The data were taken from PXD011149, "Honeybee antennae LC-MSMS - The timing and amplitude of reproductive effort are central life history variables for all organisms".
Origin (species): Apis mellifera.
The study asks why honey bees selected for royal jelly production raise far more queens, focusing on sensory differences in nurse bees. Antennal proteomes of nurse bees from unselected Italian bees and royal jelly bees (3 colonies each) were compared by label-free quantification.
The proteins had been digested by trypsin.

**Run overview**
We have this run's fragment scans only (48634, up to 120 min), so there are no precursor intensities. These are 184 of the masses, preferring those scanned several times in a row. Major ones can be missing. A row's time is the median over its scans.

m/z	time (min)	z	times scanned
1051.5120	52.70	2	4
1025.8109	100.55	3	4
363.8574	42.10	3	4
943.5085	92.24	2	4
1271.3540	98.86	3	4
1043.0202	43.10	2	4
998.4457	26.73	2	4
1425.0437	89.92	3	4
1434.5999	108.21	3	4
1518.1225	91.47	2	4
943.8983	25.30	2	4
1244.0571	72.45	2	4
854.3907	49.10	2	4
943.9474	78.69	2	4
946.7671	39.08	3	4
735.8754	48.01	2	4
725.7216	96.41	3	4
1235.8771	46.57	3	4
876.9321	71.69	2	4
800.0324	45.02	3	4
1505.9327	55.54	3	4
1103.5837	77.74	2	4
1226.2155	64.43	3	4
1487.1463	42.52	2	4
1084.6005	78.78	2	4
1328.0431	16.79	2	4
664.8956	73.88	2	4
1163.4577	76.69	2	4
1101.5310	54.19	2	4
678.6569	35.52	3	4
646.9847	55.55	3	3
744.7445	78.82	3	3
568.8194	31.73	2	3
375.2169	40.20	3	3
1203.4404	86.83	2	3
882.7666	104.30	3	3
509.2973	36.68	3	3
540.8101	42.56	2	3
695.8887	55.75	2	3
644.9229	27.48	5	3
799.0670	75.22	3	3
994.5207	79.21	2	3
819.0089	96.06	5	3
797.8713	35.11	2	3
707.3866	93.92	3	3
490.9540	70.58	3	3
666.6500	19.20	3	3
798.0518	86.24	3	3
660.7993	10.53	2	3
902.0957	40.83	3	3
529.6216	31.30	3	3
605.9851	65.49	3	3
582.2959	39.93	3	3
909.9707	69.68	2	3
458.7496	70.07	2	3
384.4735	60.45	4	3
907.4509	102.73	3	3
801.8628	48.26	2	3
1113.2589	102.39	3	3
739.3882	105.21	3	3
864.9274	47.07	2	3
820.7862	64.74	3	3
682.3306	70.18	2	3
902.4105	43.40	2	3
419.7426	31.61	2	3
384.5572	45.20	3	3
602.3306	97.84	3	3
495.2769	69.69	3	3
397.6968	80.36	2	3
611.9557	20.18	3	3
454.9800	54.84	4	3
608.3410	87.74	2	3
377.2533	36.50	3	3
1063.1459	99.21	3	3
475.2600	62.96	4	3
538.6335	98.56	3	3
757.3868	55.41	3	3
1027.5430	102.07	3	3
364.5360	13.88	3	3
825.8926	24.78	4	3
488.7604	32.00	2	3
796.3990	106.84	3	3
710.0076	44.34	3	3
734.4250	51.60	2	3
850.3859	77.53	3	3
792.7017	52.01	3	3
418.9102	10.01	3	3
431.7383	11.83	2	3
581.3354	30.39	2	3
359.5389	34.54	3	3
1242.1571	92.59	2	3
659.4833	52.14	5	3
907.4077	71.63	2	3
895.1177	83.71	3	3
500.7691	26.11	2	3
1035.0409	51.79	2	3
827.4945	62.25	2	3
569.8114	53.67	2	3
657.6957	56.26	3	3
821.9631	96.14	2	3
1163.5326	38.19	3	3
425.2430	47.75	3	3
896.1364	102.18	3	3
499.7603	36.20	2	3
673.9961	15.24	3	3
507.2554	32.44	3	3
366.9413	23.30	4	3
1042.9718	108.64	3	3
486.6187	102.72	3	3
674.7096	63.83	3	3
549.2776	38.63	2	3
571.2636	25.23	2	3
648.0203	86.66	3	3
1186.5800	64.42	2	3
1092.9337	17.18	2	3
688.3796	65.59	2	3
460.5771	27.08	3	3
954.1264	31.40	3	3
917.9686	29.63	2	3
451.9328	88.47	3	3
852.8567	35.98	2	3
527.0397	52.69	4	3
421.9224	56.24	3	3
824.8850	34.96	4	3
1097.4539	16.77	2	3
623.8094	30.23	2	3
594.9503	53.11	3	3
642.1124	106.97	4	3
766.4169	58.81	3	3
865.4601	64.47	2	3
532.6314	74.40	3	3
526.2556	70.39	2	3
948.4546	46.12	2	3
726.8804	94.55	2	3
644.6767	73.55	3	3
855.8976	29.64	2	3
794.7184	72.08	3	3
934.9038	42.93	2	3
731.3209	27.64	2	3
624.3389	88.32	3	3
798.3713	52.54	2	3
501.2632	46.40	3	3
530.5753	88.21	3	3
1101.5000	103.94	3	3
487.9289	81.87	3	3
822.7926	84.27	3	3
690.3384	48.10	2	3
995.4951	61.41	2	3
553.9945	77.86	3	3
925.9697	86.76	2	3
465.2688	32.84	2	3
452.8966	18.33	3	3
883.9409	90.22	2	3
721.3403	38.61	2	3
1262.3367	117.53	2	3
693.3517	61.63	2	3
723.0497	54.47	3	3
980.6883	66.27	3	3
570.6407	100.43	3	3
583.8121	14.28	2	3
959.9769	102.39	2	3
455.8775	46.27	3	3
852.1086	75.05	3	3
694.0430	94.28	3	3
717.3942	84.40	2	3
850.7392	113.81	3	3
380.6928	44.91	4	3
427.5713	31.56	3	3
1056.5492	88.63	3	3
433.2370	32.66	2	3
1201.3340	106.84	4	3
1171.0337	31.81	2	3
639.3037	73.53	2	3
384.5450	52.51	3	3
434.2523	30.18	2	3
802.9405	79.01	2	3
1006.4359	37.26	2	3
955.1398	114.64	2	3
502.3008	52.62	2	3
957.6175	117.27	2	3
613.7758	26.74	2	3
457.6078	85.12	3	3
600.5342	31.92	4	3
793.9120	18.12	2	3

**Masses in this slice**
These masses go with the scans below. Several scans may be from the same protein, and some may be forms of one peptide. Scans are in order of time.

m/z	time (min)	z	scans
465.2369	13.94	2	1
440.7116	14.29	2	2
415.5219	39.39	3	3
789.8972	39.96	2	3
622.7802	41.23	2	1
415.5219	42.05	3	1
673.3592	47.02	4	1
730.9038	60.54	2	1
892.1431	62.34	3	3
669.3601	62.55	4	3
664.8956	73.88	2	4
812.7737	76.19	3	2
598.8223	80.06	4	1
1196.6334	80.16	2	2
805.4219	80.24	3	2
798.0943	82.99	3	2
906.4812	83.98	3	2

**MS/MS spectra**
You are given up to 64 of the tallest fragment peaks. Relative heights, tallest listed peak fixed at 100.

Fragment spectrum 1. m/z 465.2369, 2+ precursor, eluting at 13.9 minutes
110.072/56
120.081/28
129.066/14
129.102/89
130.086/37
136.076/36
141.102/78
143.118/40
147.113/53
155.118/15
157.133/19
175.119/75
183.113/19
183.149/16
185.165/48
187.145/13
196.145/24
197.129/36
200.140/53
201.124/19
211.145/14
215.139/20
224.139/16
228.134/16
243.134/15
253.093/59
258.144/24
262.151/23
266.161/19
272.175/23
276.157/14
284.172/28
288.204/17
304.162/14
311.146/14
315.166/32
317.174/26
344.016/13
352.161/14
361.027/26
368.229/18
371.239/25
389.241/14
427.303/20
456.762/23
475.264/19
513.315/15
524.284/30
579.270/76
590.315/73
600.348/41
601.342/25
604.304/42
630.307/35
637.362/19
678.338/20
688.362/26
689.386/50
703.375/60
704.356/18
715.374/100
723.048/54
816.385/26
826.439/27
Identified fragments: y1 +K 147.113, y2 +H 284.172, y5 +NTM 630.307, y6 +W 816.385, y1-H2O 129.102, y1-NH3 130.086, y2-H2O 266.161, a2 272.175, immonium H 110.072
ID: LWNTMHK (prob. 0.90)

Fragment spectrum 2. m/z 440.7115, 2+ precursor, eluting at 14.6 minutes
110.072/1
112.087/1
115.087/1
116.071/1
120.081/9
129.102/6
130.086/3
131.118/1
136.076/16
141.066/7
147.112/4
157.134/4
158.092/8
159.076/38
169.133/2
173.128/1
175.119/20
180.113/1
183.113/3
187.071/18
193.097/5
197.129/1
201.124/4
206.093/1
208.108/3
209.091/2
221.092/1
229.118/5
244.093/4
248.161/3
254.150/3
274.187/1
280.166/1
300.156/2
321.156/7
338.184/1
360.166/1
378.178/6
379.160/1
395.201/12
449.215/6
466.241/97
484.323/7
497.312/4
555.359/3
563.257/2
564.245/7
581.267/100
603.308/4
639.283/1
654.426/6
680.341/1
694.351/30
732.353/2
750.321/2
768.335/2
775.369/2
Identified fragments: y1 +R 175.119, y2 +Y 338.184, y3 +G 395.201, y4 +A 466.241, y5 +D 581.267, y6 +I 694.351, b2 +DA 187.071, b3 +I 300.156, y1-NH3 158.092, y2-NH3 321.156, y3-NH3 378.178, y4-NH3 449.215, y5-H2O 563.257, y5-NH3 564.245, a2 159.076, internal GY-CO 193.097, internal ID-CO 201.124, internal GY 221.092, internal ID 229.118, internal DAG 244.093, immonium R-NH3 112.087, immonium Y 136.076
ID: DAIDAGYR (prob. 0.99)

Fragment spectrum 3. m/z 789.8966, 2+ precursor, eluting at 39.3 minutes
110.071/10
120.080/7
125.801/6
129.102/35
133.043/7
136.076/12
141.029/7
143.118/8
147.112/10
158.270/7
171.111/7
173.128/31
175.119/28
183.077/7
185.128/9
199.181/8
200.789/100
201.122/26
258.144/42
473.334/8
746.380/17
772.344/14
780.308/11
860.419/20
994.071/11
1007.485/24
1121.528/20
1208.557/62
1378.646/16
Identified fragments: y1 +R 175.119, y6 746.380, y7 +N 860.419, y8 +F 1007.485, y9 +N 1121.528, y10 +S 1208.557, b2 +SI 201.122, b3 +G 258.144, a2 173.128, internal IG-CO 143.118, internal IG 171.111, immonium F 120.080
ID: SIGLSNFNSQQIDR (prob. 0.99)

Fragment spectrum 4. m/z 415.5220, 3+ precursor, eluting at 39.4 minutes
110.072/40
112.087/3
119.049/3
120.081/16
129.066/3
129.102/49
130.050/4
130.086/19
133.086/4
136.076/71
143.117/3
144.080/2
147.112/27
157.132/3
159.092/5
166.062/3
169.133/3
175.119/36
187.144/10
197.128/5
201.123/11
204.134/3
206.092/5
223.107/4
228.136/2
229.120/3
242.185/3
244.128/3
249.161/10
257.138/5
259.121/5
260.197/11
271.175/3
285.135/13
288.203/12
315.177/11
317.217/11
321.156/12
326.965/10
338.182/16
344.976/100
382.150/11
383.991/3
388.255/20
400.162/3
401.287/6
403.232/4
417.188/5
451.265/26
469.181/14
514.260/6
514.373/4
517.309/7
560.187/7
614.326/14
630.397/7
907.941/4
Identified fragments: y1 +R 175.119, y2 +Y 338.182, y3 +I 451.265, y4 +Y 614.326, b2 +HF 285.135, b3 +D 400.162, b4 +C[Carbamidomethyl] 560.187, y2-NH3 321.156, b3-H2O 382.150, a2 257.138, immonium H 110.072, immonium R-NH3 112.087, immonium F 120.081, immonium Y 136.076
ID: HFDC[Carbamidomethyl]AYIYR (prob. 0.99)

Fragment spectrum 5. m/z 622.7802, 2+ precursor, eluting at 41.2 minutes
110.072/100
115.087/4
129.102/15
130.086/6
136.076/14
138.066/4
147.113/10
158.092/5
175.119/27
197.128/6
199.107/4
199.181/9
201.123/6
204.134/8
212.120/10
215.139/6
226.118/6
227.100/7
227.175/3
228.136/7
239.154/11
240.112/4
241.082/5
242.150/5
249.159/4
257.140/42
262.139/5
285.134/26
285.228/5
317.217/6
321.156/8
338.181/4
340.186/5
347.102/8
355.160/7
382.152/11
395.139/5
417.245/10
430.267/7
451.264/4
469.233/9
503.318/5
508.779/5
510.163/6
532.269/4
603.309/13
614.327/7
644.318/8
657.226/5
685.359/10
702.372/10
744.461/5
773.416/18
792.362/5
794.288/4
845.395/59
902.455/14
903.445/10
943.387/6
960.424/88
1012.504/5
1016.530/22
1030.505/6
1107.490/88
The same neutral mass as scan 4, at another charge, but 2 min later. Recurring here: scan 4's b2, y1, y2, y3 and y4.
Identified fragments: y1 +R 175.119, y2 +Y 338.181, y3 +I 451.264, y4 +Y 614.327, y5 +A 685.359, y6 +C[Carbamidomethyl] 845.395, y7 +D 960.424, y8 +F 1107.490, b2 +HF 285.134, b6 794.288, y1-NH3 158.092, y2-NH3 321.156, y7-NH3 943.387, b3-H2O 382.152, a2 257.140, internal DC[Carbamidomethyl]A 347.102, internal C[Carbamidomethyl]AY 395.139, internal DC[Carbamidomethyl]AY 510.163, immonium H 110.072, immonium Y 136.076
ID: HFDC[Carbamidomethyl]AYIYR (prob. 0.99)

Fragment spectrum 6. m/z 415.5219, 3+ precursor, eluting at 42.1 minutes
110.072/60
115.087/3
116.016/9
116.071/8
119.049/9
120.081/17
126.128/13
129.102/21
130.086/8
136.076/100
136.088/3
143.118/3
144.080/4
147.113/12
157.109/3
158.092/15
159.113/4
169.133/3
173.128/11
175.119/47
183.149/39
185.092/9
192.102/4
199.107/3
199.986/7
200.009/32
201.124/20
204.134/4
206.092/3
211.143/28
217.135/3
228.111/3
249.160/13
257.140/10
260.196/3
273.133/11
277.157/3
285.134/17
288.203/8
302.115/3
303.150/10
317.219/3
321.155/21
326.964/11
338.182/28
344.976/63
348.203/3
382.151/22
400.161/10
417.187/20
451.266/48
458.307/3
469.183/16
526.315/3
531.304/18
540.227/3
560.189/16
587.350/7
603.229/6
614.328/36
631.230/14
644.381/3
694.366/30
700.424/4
The same precursor as scan 4, but 3 min later. Recurring here: scan 4's b2, b3, b4, y1, y2, y3 and y4.
Identified fragments: y1 +R 175.119, y2 +Y 338.182, y3 +I 451.266, y4 +Y 614.328, b2 +HF 285.134, b3 +D 400.161, b4 +C[Carbamidomethyl] 560.189, b5 +A 631.230, y1-H2O 157.109, y1-NH3 158.092, y2-NH3 321.155, b3-H2O 382.151, a2 257.140, a5 603.229, internal YI-CO 249.160, internal YI 277.157, immonium H 110.072, immonium F 120.081, immonium Y 136.076
ID: HFDC[Carbamidomethyl]AYIYR (prob. 0.99)

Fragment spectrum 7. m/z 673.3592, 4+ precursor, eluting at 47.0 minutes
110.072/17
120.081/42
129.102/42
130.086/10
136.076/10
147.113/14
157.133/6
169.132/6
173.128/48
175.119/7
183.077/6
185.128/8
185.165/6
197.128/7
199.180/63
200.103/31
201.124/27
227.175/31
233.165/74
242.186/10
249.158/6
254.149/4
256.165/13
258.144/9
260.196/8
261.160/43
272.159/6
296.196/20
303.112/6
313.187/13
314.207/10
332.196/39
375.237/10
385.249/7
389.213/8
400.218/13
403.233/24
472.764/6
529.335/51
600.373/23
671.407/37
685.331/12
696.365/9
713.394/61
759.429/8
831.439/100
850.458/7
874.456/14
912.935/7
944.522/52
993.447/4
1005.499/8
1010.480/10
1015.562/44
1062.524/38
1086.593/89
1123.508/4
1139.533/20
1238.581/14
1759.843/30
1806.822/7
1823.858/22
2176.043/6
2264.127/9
Identified fragments: y1 +K 147.113, y3 +NQ 389.213, y6 +PNL 713.394, y7 +H 850.458, y8 +C[Carbamidomethyl] 1010.480, y9 +E 1139.533, y10 +V 1238.581, y15 1823.858, y19 2264.127, b2 +IL 227.175, b3 +S 314.207, y1-H2O 129.102, y1-NH3 130.086, y2-NH3 258.144, y6-NH3 696.365, y8-NH3 993.447, y15-CH4SO 1759.843, y15-NH3 1806.822, y18-NH3 2176.043, b3-H2O 296.196, a2 199.180, internal SIA-H2O 254.149, internal SIA 272.159, internal IAQ 313.187, internal SIAQ 400.218, internal PVM[Oxidation]NQV 685.331, immonium H 110.072
ID: ILSIAQIKPVM[Oxidation]NQVEC[Carbamidomethyl]HPNLNQK (prob. 0.99)
Likely interfering peptide: FIAAIC[Carbamidomethyl]AAPTALK (2+), giving y2 260.196, b2 261.160, b3 332.196, b4 403.233, y5 529.335, y6 600.373, y7 671.407, y8 831.439, y9 944.522, y10 1015.562, y11 1086.593

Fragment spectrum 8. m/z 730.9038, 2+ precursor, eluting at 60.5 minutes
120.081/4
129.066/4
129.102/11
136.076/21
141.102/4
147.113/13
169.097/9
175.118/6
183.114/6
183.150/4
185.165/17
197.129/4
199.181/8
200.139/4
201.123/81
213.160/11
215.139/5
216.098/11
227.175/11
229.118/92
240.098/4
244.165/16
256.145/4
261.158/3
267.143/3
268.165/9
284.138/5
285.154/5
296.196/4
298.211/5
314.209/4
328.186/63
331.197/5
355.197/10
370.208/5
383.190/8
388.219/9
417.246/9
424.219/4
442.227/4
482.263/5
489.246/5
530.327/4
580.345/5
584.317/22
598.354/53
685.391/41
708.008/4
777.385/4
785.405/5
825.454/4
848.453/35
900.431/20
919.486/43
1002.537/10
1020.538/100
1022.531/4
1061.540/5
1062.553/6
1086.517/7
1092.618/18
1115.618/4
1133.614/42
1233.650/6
Identified fragments: y1 +K 147.113, y2 +P 244.165, y3 +S 331.197, y4 +G 388.219, y6 +PL 598.354, y7 +S 685.391, y8 +Y 848.453, y9 +A 919.486, y10 +T 1020.538, y11 +I 1133.614, b2 +DI 229.118, b3 +V 328.186, y1-H2O 129.102, y4-H2O 370.208, y6-H2O 580.345, y10-H2O 1002.537, y11-H2O 1115.618, a2 201.123, internal IV-CO 185.165, internal IT-H2O 197.129, internal IV 213.160, internal IT 215.139, internal PLG 268.165, internal VIT-H2O 296.196, internal VIT 314.209, internal SPLG 355.197, immonium Y 136.076
ID: DIVITAYSPLGSPK (prob. 0.99)

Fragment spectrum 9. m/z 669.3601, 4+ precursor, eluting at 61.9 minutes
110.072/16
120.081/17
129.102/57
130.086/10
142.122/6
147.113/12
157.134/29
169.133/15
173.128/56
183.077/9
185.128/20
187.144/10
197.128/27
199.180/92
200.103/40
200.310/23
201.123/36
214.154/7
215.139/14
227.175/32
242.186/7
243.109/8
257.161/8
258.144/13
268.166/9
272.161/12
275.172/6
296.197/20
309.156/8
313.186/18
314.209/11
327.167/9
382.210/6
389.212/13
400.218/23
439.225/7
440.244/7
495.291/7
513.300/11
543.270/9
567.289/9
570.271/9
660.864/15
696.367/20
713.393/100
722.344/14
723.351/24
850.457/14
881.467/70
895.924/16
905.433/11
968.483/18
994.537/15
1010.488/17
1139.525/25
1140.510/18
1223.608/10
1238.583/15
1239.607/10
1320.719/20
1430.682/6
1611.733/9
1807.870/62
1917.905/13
Relative to scan 7, this peptide measures about 16.00 Da lighter. Shared peaks include that scan's b3, y1, y3, y6, y7, y8, y9 and y10. Shifted by that mass: scan 7's y15 to 1807.870.
Identified fragments: y1 +K 147.113, y2 +Q 275.172, y3 +N 389.212, y6 +PNL 713.393, y7 +H 850.457, y8 +C[Carbamidomethyl] 1010.488, y9 +E 1139.525, y9++ 570.271, y10 +V 1238.583, y13 +MNQ 1611.733, y15 +PV 1807.870, y16++ +K 968.483, b2 +IL 227.175, b3 +S 314.209, y1-H2O 129.102, y1-NH3 130.086, y2-H2O 257.161, y2-NH3 258.144, y6-NH3 696.367, y15-NH3++ 895.924, b3-H2O 296.197, a2 199.180, internal IA-CO 157.134, internal PV-CO 169.133, internal LS-CO 173.128, internal IA 185.128, internal PV 197.128, internal AQ 200.103, internal LS 201.123, internal IK 242.186, internal NQ 243.109, internal SIA 272.161, internal IAQ 313.186, internal SIAQ 400.218, internal PNLNQ 567.289, immonium H 110.072
ID: ILSIAQIKPVMNQVEC[Carbamidomethyl]HPNLNQK (prob. 0.99)

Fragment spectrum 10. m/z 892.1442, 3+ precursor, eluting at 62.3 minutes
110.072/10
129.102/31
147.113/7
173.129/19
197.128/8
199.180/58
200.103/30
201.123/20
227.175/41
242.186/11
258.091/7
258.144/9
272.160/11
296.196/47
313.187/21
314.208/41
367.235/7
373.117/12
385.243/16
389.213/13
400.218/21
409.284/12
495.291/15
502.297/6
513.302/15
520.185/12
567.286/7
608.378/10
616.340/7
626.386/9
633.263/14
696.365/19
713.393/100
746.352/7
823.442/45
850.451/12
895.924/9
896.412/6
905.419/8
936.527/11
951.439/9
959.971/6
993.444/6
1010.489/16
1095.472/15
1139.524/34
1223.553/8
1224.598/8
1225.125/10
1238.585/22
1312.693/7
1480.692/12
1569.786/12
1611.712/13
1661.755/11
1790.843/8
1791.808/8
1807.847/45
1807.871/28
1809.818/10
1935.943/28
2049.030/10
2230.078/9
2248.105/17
The same neutral mass as scan 9, at another charge and at about the same time. Recurring here: that scan's y1, y3, y6, y7, y8, y9, y10 and y15.
Identified fragments: y1 +K 147.113, y3 +NQ 389.213, y4 +L 502.297, y5 +N 616.340, y6 +P 713.393, y7 +H 850.451, y8 +C[Carbamidomethyl] 1010.489, y9 +E 1139.524, y10 +V 1238.585, y12 +NQ 1480.692, y15 +PVM 1807.847, y16 +K 1935.943, y17 +I 2049.030, b2 +IL 227.175, b3 +S 314.208, b6 +IAQ 626.386, y1-H2O 129.102, y2-NH3 258.144, y6-NH3 696.365, y15-NH3++ 895.924, y16-NH3++ 959.971, b3-H2O 296.196, b4-H2O 409.284, b6-H2O 608.378, a2 199.180, internal LS-CO 173.129, internal PV 197.128, internal AQ 200.103, internal LS 201.123, internal IK 242.186, internal SIA 272.160, internal IAQ 313.187, internal LSIA 385.243, internal SIAQ 400.218, internal PNLNQ 567.286, immonium H 110.072
ID: ILSIAQIKPVMNQVEC[Carbamidomethyl]HPNLNQK (prob. 0.98)

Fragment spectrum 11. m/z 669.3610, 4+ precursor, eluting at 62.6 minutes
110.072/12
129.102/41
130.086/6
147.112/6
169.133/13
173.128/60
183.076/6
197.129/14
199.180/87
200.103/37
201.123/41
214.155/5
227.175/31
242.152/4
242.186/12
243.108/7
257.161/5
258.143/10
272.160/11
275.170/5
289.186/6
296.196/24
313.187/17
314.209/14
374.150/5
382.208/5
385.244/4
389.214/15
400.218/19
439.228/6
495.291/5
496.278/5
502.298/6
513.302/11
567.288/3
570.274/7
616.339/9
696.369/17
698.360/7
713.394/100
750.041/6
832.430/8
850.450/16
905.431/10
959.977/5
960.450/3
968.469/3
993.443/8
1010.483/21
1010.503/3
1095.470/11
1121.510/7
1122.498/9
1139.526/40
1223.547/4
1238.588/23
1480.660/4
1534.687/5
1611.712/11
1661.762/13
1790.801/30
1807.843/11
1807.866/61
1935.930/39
The same precursor as scan 9. The peaks in common include that scan's y3, y6, y7, y8, y9, y10, y15 and y16++.
Identified fragments: y1 +K 147.112, y2 +Q 275.170, y3 +N 389.214, y4 +L 502.298, y5 +N 616.339, y6 +P 713.394, y7 +H 850.450, y8 +C[Carbamidomethyl] 1010.483, y9 +E 1139.526, y10 +V 1238.588, y15 1807.866, y16 +K 1935.930, y16++ 968.469, y19+++ +AQI 750.041, b2 +IL 227.175, b3 +S 314.209, y1-H2O 129.102, y1-NH3 130.086, y2-H2O 257.161, y2-NH3 258.143, y6-NH3 696.369, y8-NH3 993.443, y9-H2O 1121.510, y9-NH3 1122.498, y16-NH3++ 959.977, b3-H2O 296.196, a2 199.180, internal PV-CO 169.133, internal LS-CO 173.128, internal PV 197.129, internal AQ 200.103, internal LS 201.123, internal QI-CO 214.155, internal QI 242.152, internal IK 242.186, internal NQ 243.108, internal SIA 272.160, internal IAQ 313.187, internal MNQ 374.150, internal LSIA 385.244, internal SIAQ 400.218, internal PNLN 439.228, internal PNLNQ 567.288, immonium H 110.072
ID: ILSIAQIKPVMNQVEC[Carbamidomethyl]HPNLNQK (prob. 0.99)

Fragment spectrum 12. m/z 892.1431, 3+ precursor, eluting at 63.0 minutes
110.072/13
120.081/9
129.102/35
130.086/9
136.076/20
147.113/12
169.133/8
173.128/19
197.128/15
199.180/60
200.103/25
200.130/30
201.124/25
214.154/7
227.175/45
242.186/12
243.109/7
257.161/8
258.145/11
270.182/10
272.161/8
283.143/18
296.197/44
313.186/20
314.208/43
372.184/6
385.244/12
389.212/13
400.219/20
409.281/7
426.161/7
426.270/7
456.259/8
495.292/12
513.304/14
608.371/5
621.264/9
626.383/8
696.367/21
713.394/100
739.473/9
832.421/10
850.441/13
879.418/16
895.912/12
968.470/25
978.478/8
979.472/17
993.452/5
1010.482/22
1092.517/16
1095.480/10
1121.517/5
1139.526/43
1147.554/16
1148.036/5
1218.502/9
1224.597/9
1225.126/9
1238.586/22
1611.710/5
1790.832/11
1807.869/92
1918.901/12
The same precursor as scan 10. The peaks in common include that scan's y1, y3, y6, y7, y8, y9, y10 and y15.
Identified fragments: y1 +K 147.113, y3 +NQ 389.212, y6 +PNL 713.394, y7 +H 850.441, y8 +C[Carbamidomethyl] 1010.482, y9 +E 1139.526, y10 +V 1238.586, y13 +MNQ 1611.710, y15 +PV 1807.869, y16++ +K 968.470, b2 +IL 227.175, b3 +S 314.208, b6 +IAQ 626.383, b7 +I 739.473, y1-H2O 129.102, y1-NH3 130.086, y2-H2O 257.161, y2-NH3 258.145, y3-NH3 372.184, y6-NH3 696.367, y8-NH3 993.452, y9-H2O 1121.517, y15-NH3 1790.832, y15-NH3++ 895.912, y16-NH3 1918.901, b3-H2O 296.197, b4-H2O 409.281, b6-H2O 608.371, a2 199.180, internal PV-CO 169.133, internal LS-CO 173.128, internal PV 197.128, internal AQ 200.103, internal LS 201.124, internal IK 242.186, internal NQ 243.109, internal SIA 272.161, internal IAQ 313.186, internal LSIA 385.244, internal SIAQ 400.219, internal IAQI 426.270, immonium H 110.072
ID: ILSIAQIKPVMNQVEC[Carbamidomethyl]HPNLNQK (prob. 0.99)

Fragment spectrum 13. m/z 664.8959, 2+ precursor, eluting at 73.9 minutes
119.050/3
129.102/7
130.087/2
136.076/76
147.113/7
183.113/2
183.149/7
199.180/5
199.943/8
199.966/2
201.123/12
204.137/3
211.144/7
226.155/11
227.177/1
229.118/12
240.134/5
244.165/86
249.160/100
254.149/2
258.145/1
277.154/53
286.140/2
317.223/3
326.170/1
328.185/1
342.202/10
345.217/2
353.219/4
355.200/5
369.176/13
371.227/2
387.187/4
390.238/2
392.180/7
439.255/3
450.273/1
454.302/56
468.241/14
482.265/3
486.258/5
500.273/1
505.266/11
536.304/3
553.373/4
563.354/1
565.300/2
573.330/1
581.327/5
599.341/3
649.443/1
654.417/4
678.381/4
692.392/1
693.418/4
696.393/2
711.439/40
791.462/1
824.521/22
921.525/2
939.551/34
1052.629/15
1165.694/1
Identified fragments: y1 +K 147.113, y2 +P 244.165, y4 +PI 454.302, y5 +V 553.373, y6 +T 654.417, y7 +G 711.439, y8 +I 824.521, y9 +D 939.551, y10 +I 1052.629, b2 +YL 277.154, b3 +I 390.238, b4 +D 505.266, y1-H2O 129.102, y1-NH3 130.087, y2-H2O 226.155, a2 249.160, internal TV-H2O 183.113, internal PI-CO 183.149, internal LI-CO 199.180, internal TV 201.123, internal PI 211.144, internal LI 227.177, internal ID 229.118, internal GTV-H2O 240.134, internal GTV 258.145, internal DIG 286.140, internal LID 342.202, internal GTVP 355.200, internal IGTV 371.227, internal DIGT 387.187, immonium Y 136.076
ID: YLIDIGTVPIPK (prob. 0.99)

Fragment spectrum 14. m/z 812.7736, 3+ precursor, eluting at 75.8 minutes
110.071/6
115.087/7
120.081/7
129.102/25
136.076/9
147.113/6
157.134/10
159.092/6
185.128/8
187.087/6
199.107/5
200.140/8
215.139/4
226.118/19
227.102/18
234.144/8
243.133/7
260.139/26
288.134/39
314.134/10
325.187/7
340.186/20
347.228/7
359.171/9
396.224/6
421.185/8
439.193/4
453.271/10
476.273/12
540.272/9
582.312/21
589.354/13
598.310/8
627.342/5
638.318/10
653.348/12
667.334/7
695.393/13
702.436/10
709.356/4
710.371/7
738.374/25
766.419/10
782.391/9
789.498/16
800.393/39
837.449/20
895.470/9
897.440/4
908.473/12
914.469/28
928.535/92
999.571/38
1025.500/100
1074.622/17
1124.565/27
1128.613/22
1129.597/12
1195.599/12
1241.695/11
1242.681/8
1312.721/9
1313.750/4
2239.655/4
Identified fragments: y1 +K 147.113, y2 +S 234.144, y3 +I 347.228, y4 +E 476.273, y5 +L 589.354, y6 +I 702.436, y8 +PE 928.535, y9 +A 999.571, y10 +E 1128.613, y11 +I 1241.695, y12 +A 1312.721, b2 +TW 288.134, b3 +A 359.171, b7 800.393, b8 +P 897.440, b9 +Q 1025.500, b10 +V 1124.565, b11 +A 1195.599, b11++ 598.310, y1-H2O 129.102, b7-H2O 782.391, b13-H2O++ 710.371, a2 260.139, internal AI-CO 157.134, internal AI 185.128, internal PT 199.107, internal AK 200.140, internal IE-CO 215.139, internal PQ 226.118, internal PE 227.102, internal IE 243.133, internal PTD 314.134, internal PQV 325.187, internal PEI 340.186, internal PQVA 396.224, internal PEIL 453.271, internal PEILE 582.312, internal PEILEI 695.393, immonium W 159.092
ID: TWAKPTDPQVAIEAPEILEISK (prob. 0.99)

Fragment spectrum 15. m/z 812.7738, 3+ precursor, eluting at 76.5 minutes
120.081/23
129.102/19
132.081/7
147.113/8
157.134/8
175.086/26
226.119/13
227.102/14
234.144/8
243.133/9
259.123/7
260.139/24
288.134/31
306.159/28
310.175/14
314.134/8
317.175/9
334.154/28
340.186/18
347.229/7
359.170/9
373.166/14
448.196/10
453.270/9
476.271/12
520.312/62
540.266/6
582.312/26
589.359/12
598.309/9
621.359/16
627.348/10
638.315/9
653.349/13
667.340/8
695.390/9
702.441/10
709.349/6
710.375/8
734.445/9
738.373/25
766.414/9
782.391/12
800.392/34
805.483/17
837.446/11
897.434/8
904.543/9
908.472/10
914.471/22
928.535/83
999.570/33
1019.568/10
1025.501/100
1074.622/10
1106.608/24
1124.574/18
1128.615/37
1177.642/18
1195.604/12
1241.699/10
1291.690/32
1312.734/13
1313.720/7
The same precursor as scan 14. Recurring here: scan 14's y4, y5, y6, y8, y9, y10, y11 and y12.
Identified fragments: y1 +K 147.113, y2 +S 234.144, y3 +I 347.229, y4 +E 476.271, y5 +L 589.359, y6 +I 702.441, y8 +PE 928.535, y9 +A 999.570, y10 +E 1128.615, y11 +I 1241.699, y11++ 621.359, y12 +A 1312.734, b2 +TW 288.134, b3 +A 359.170, b7 800.392, b9 +PQ 1025.501, b10 +V 1124.574, b11 +A 1195.604, b11++ 598.309, y1-H2O 129.102, b7-H2O 782.391, a2 260.139, internal PQ 226.119, internal PE 227.102, internal IE 243.133, internal PTD 314.134, internal PEI 340.186, internal PEIL 453.270, internal PEILE 582.312, internal PTDPQV 638.315
ID: TWAKPTDPQVAIEAPEILEISK (prob. 0.99)

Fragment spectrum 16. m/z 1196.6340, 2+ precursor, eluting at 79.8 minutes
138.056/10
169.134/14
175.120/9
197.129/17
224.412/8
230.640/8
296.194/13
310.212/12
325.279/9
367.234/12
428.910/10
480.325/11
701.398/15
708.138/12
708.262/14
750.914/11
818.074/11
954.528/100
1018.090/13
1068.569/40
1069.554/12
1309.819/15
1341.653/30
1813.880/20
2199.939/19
Identified fragments: y1 +R 175.120, y6 701.398, y9 +PGV 954.528, y10 +N 1068.569, y13 +SAD 1341.653, y17 1813.880, b2 +VP 197.129, b3 +V 296.194, a2 169.134, internal PVL 310.212, internal PVLG 367.234
ID: VPVLGLGTWQSADNPGVVEQAVR (prob. 0.90)

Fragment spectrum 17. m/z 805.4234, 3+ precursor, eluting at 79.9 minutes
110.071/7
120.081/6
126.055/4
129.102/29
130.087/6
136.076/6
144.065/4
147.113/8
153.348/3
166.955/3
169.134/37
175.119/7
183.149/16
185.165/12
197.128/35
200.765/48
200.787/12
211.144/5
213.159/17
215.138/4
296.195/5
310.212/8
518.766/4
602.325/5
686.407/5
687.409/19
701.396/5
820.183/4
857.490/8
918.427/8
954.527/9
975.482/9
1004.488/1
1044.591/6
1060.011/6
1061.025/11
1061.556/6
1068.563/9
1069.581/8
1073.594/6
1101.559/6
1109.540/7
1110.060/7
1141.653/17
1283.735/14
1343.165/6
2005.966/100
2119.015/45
Identified fragments: y1 +R 175.119, y5 602.325, y6 +V 701.396, y8 +GV 857.490, y9 +P 954.527, y10 +N 1068.563, y17++ 918.427, y19 +GL 2005.966, y20 +L 2119.015, y20++ 1060.011, b2 +VP 197.128, b3 +V 296.195, a2 169.134, internal VL-CO 185.165, internal VL 213.159, internal PVL 310.212
ID: VPVLGLGTWQSADNPGVVEQAVR with a sodium ion in place of a proton (+21.982 Da) (unlocalised) (prob. 0.40)

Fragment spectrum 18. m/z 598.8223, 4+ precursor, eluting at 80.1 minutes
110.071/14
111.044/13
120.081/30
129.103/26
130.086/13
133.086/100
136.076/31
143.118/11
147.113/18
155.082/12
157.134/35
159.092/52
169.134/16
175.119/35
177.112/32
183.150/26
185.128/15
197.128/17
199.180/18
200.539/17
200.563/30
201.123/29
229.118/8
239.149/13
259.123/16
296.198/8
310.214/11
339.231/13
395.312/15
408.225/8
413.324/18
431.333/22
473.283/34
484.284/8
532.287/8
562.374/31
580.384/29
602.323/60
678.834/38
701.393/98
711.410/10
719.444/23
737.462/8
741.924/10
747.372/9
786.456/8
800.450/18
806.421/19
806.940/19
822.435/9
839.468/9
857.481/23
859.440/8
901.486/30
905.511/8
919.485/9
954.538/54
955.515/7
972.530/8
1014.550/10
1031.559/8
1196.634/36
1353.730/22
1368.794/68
The same neutral mass as scan 16, in a different charge state and at about the same time. Shared peaks include that scan's b2, b3, y1, y6 and y9.
Identified fragments: y1 +R 175.119, y4 +QAV 473.283, y5 +E 602.323, y6 +V 701.393, y8 +GV 857.481, y9 +P 954.538, b2 +VP 197.128, b3 +V 296.198, b8 737.462, y8-H2O 839.468, b8-H2O 719.444, b9-H2O 905.511, a2 169.134, precursor++ 1196.634, internal PVL 310.214, immonium W 159.092
ID: VPVLGLGTWQSADNPGVVEQAVR (prob. 0.90)

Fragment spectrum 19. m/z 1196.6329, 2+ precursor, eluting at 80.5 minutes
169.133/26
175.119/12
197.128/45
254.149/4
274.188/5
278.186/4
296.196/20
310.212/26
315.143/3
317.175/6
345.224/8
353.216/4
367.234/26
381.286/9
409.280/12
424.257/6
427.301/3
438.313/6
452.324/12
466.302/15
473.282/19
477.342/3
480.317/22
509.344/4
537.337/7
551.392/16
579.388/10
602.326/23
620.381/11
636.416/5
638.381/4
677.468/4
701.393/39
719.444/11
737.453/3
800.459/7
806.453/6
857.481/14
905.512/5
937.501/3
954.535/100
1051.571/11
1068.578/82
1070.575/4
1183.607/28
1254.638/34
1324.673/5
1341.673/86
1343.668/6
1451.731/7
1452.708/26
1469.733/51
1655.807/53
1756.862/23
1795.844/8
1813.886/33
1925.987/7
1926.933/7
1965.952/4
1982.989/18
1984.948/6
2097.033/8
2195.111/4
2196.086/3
The same precursor as scan 16. Recurring here: that scan's b2, b3, y1, y6, y9, y10, y13 and y17.
Identified fragments: y1 +R 175.119, y2 +V 274.188, y3 +A 345.224, y4 +Q 473.282, y5 +E 602.326, y6 +V 701.393, y7 +V 800.459, y8 +G 857.481, y9 +P 954.535, y10 +N 1068.578, y11 +D 1183.607, y12 +A 1254.638, y13 +S 1341.673, y14 +Q 1469.733, y15 +W 1655.807, y16 +T 1756.862, y17 +G 1813.886, b2 +VP 197.128, b3 +V 296.196, b4 +L 409.280, b5 +G 466.302, b6 +L 579.388, b8 +GT 737.453, b13 1324.673, y9-NH3 937.501, y14-H2O 1451.731, y14-NH3 1452.708, b3-H2O 278.186, b8-H2O 719.444, a2 169.133, a4 381.286, a6 551.392, internal PGV 254.149, internal PVL 310.212, internal WQ 315.143, internal PGVV 353.216, internal PVLG 367.234, internal PVLGL 480.317, internal PVLGLG 537.337
ID: VPVLGLGTWQSADNPGVVEQAVR (prob. 0.99)

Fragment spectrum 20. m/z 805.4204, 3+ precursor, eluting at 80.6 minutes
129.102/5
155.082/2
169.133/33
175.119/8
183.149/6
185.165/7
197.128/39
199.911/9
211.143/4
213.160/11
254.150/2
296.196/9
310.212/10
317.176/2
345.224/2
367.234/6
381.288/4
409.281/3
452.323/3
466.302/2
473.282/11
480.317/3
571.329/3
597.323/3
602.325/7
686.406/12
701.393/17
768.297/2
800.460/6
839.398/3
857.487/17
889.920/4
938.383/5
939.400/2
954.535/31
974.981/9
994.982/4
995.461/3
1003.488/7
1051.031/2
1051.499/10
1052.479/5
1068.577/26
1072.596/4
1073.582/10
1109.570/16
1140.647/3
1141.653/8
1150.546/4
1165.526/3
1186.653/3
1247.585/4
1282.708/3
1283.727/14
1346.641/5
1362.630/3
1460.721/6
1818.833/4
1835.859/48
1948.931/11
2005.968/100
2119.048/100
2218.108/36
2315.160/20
Compared with scan 18, the neutral mass is about 21.98 Da heavier. Shared peaks include that scan's b2, b3, y1, y4, y5, y6, y8 and y9.
Identified fragments: y1 +R 175.119, y3 +AV 345.224, y4 +Q 473.282, y5 +E 602.325, y6 +V 701.393, y7 +V 800.460, y8 +G 857.487, y9 +P 954.535, y10 +N 1068.577, y15++ 839.398, y16++ +T 889.920, y17 +G 1835.859, y18 +L 1948.931, y18++ 974.981, y19 +G 2005.968, y19++ 1003.488, y20 +L 2119.048, y21 +V 2218.108, y21++ 1109.570, y22 +P 2315.160, b2 +VP 197.128, b3 +V 296.196, b4 +L 409.281, b5 +G 466.302, b14 1460.721, y13-NH3 1346.641, y17-NH3 1818.833, y19-NH3++ 994.982, y20-H2O++ 1051.031, a2 169.133, a4 381.288, internal PG 155.082, internal VL-CO 185.165, internal VL 213.160, internal PGV 254.150, internal PVL 310.212, internal PVLG 367.234, internal PVLGL 480.317
ID: VPVLGLGTWQSADNPGVVEQAVR + a sodium ion in place of a proton (+21.982 Da) (site open) (prob. 0.90)

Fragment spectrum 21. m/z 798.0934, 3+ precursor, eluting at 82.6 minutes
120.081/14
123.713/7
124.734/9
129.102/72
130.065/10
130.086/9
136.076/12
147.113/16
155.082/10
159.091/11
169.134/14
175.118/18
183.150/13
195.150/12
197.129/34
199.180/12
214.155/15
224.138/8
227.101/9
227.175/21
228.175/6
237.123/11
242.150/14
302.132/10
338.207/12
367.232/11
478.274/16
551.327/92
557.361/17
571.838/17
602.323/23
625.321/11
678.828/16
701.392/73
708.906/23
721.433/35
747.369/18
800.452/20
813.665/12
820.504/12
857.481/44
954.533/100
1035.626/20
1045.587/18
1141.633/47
Same neutral mass as scan 18, in a different charge state, but 3 min later. Recurring here: that scan's b2, y1, y5, y6, y8 and y9.
Identified fragments: y1 +R 175.118, y5 602.323, y6 +V 701.392, y8 +GV 857.481, y9 +P 954.533, b2 +VP 197.129, a2 169.134, internal PVLG 367.232, immonium W 159.091
ID: VPVLGLGTWQSADNPGVVEQAVR (prob. 0.90)

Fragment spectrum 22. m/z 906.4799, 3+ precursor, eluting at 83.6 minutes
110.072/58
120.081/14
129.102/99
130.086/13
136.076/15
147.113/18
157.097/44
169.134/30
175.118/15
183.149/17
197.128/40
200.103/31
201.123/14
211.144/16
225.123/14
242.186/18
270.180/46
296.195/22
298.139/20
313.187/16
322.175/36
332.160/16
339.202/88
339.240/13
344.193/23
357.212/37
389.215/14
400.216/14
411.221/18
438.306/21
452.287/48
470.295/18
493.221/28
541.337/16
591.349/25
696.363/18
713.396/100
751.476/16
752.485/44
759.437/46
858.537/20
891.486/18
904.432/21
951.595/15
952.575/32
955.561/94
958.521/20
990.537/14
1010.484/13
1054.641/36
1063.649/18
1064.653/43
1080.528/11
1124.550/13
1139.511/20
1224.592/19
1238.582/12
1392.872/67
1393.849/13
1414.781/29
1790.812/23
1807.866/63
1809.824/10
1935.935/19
Compared with scan 11, this peptide measures about 43.00 Da heavier. Recurring here: that scan's y1, y3, y6, y8, y9, y10, y15 and y16. Moved by the same mass: scan 11's b2 to 270.180, b3 to 357.212.
Identified fragments: y1 +K 147.113, y3 +NQ 389.215, y6 +PNL 713.396, y8 +C[Carbamidomethyl]H 1010.484, y9 +E 1139.511, y10 +V 1238.582, y15 1807.866, y15++ 904.432, y16 +K 1935.935, y19++ +AQI 1124.550, b1 +[Carbamyl]-I 157.097, b2 +L 270.180, b3 +S 357.212, b4 +I 470.295, b5 +A 541.337, y1-NH3 130.086, y6-NH3 696.363, y15-NH3 1790.812, y18-NH3++ 1080.528, b3-H2O 339.202, b4-H2O 452.287, a1 129.102, a2 242.186, internal PV-CO 169.134, internal PV 197.128, internal AQ 200.103, internal LS 201.123, internal IAQ 313.187, internal IKP 339.240, internal SIAQ 400.216, internal IKPV 438.306, immonium H 110.072
ID: [Carbamyl]-ILSIAQIKPVMNQVEC[Carbamidomethyl]HPNLNQK (prob. 0.90)

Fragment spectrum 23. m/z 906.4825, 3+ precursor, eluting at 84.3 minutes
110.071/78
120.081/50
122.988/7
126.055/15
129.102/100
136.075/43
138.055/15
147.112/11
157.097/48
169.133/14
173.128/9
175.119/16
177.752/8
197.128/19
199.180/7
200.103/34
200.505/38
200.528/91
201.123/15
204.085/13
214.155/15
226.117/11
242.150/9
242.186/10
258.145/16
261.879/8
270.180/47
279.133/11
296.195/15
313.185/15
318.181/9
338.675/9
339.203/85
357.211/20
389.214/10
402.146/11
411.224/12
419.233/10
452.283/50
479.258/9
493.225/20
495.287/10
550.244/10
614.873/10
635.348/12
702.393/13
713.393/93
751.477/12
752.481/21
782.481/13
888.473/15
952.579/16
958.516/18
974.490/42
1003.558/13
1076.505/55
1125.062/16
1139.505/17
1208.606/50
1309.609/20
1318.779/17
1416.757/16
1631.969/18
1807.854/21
Identified fragments: y1 +K 147.112, y3 +NQ 389.214, y6 +PNL 713.393, y15 1807.854, b1 +[Carbamyl]-I 157.097, b2 +L 270.180, b3 +S 357.211, b7 782.481, y2-NH3 258.145, b3-H2O 339.203, b4-H2O 452.283, a1 129.102, a2 242.186, internal IAQ 313.185, immonium H 110.071
ID: [Carbamyl]-ILSIAQIKPVMNQVEC[Carbamidomethyl]HPNLNQK (prob. 0.40)

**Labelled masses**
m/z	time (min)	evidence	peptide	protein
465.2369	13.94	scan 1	LWNTMHK	tRNA (guanine(26)-N(2))-dimethyltransferase (A0A7M7GNJ2)
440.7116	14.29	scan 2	DAIDAGYR	tRNA (guanine(26)-N(2))-dimethyltransferase (A0A7M7GNJ2)
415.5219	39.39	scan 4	HFDC[Carbamidomethyl]AYIYR	tRNA (guanine(26)-N(2))-dimethyltransferase (A0A7M7GNJ2)
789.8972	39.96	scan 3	SIGLSNFNSQQIDR	tRNA (guanine(26)-N(2))-dimethyltransferase (A0A7M7GNJ2)
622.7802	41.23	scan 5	HFDC[Carbamidomethyl]AYIYR	tRNA (guanine(26)-N(2))-dimethyltransferase (A0A7M7GNJ2)
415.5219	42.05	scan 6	HFDC[Carbamidomethyl]AYIYR	tRNA (guanine(26)-N(2))-dimethyltransferase (A0A7M7GNJ2)
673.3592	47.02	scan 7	ILSIAQIKPVM[Oxidation]NQVEC[Carbamidomethyl]HPNLNQK	tRNA (guanine(26)-N(2))-dimethyltransferase (A0A7M7GNJ2)
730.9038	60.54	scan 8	DIVITAYSPLGSPK	tRNA (guanine(26)-N(2))-dimethyltransferase (A0A7M7GNJ2)
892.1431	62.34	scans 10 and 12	ILSIAQIKPVMNQVEC[Carbamidomethyl]HPNLNQK	tRNA (guanine(26)-N(2))-dimethyltransferase (A0A7M7GNJ2)
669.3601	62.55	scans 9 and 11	ILSIAQIKPVMNQVEC[Carbamidomethyl]HPNLNQK	tRNA (guanine(26)-N(2))-dimethyltransferase (A0A7M7GNJ2)
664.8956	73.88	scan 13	YLIDIGTVPIPK	tRNA (guanine(26)-N(2))-dimethyltransferase (A0A7M7GNJ2)
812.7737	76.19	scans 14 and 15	TWAKPTDPQVAIEAPEILEISK	tRNA (guanine(26)-N(2))-dimethyltransferase (A0A7M7GNJ2)
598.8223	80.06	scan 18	VPVLGLGTWQSADNPGVVEQAVR	tRNA (guanine(26)-N(2))-dimethyltransferase (A0A7M7GNJ2)
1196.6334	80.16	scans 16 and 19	VPVLGLGTWQSADNPGVVEQAVR	tRNA (guanine(26)-N(2))-dimethyltransferase (A0A7M7GNJ2)
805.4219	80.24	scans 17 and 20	VPVLGLGTWQSADNPGVVEQAVR plus a sodium ion in place of a proton (+21.982 Da), site not determined	tRNA (guanine(26)-N(2))-dimethyltransferase (A0A7M7GNJ2)
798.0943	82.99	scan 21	VPVLGLGTWQSADNPGVVEQAVR	tRNA (guanine(26)-N(2))-dimethyltransferase (A0A7M7GNJ2)
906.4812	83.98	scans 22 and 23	[Carbamyl]-ILSIAQIKPVMNQVEC[Carbamidomethyl]HPNLNQK	tRNA (guanine(26)-N(2))-dimethyltransferase (A0A7M7GNJ2)

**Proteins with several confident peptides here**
- Scans 1, 2, 3, 4, 5, 6, 7, 8, 9, 10, 11, 12, 13, 14, 15, 16, 18, 19, 20, 21 and 22: 9 peptides of tRNA (guanine(26)-N(2))-dimethyltransferase (LOC552018, A0A7M7GNJ2). These scans cover residues 532-571, 600-606, 675-711, 721-734, 736-757 and 770-781 of its 834 residues. Scans 17 and 23 may belong here too.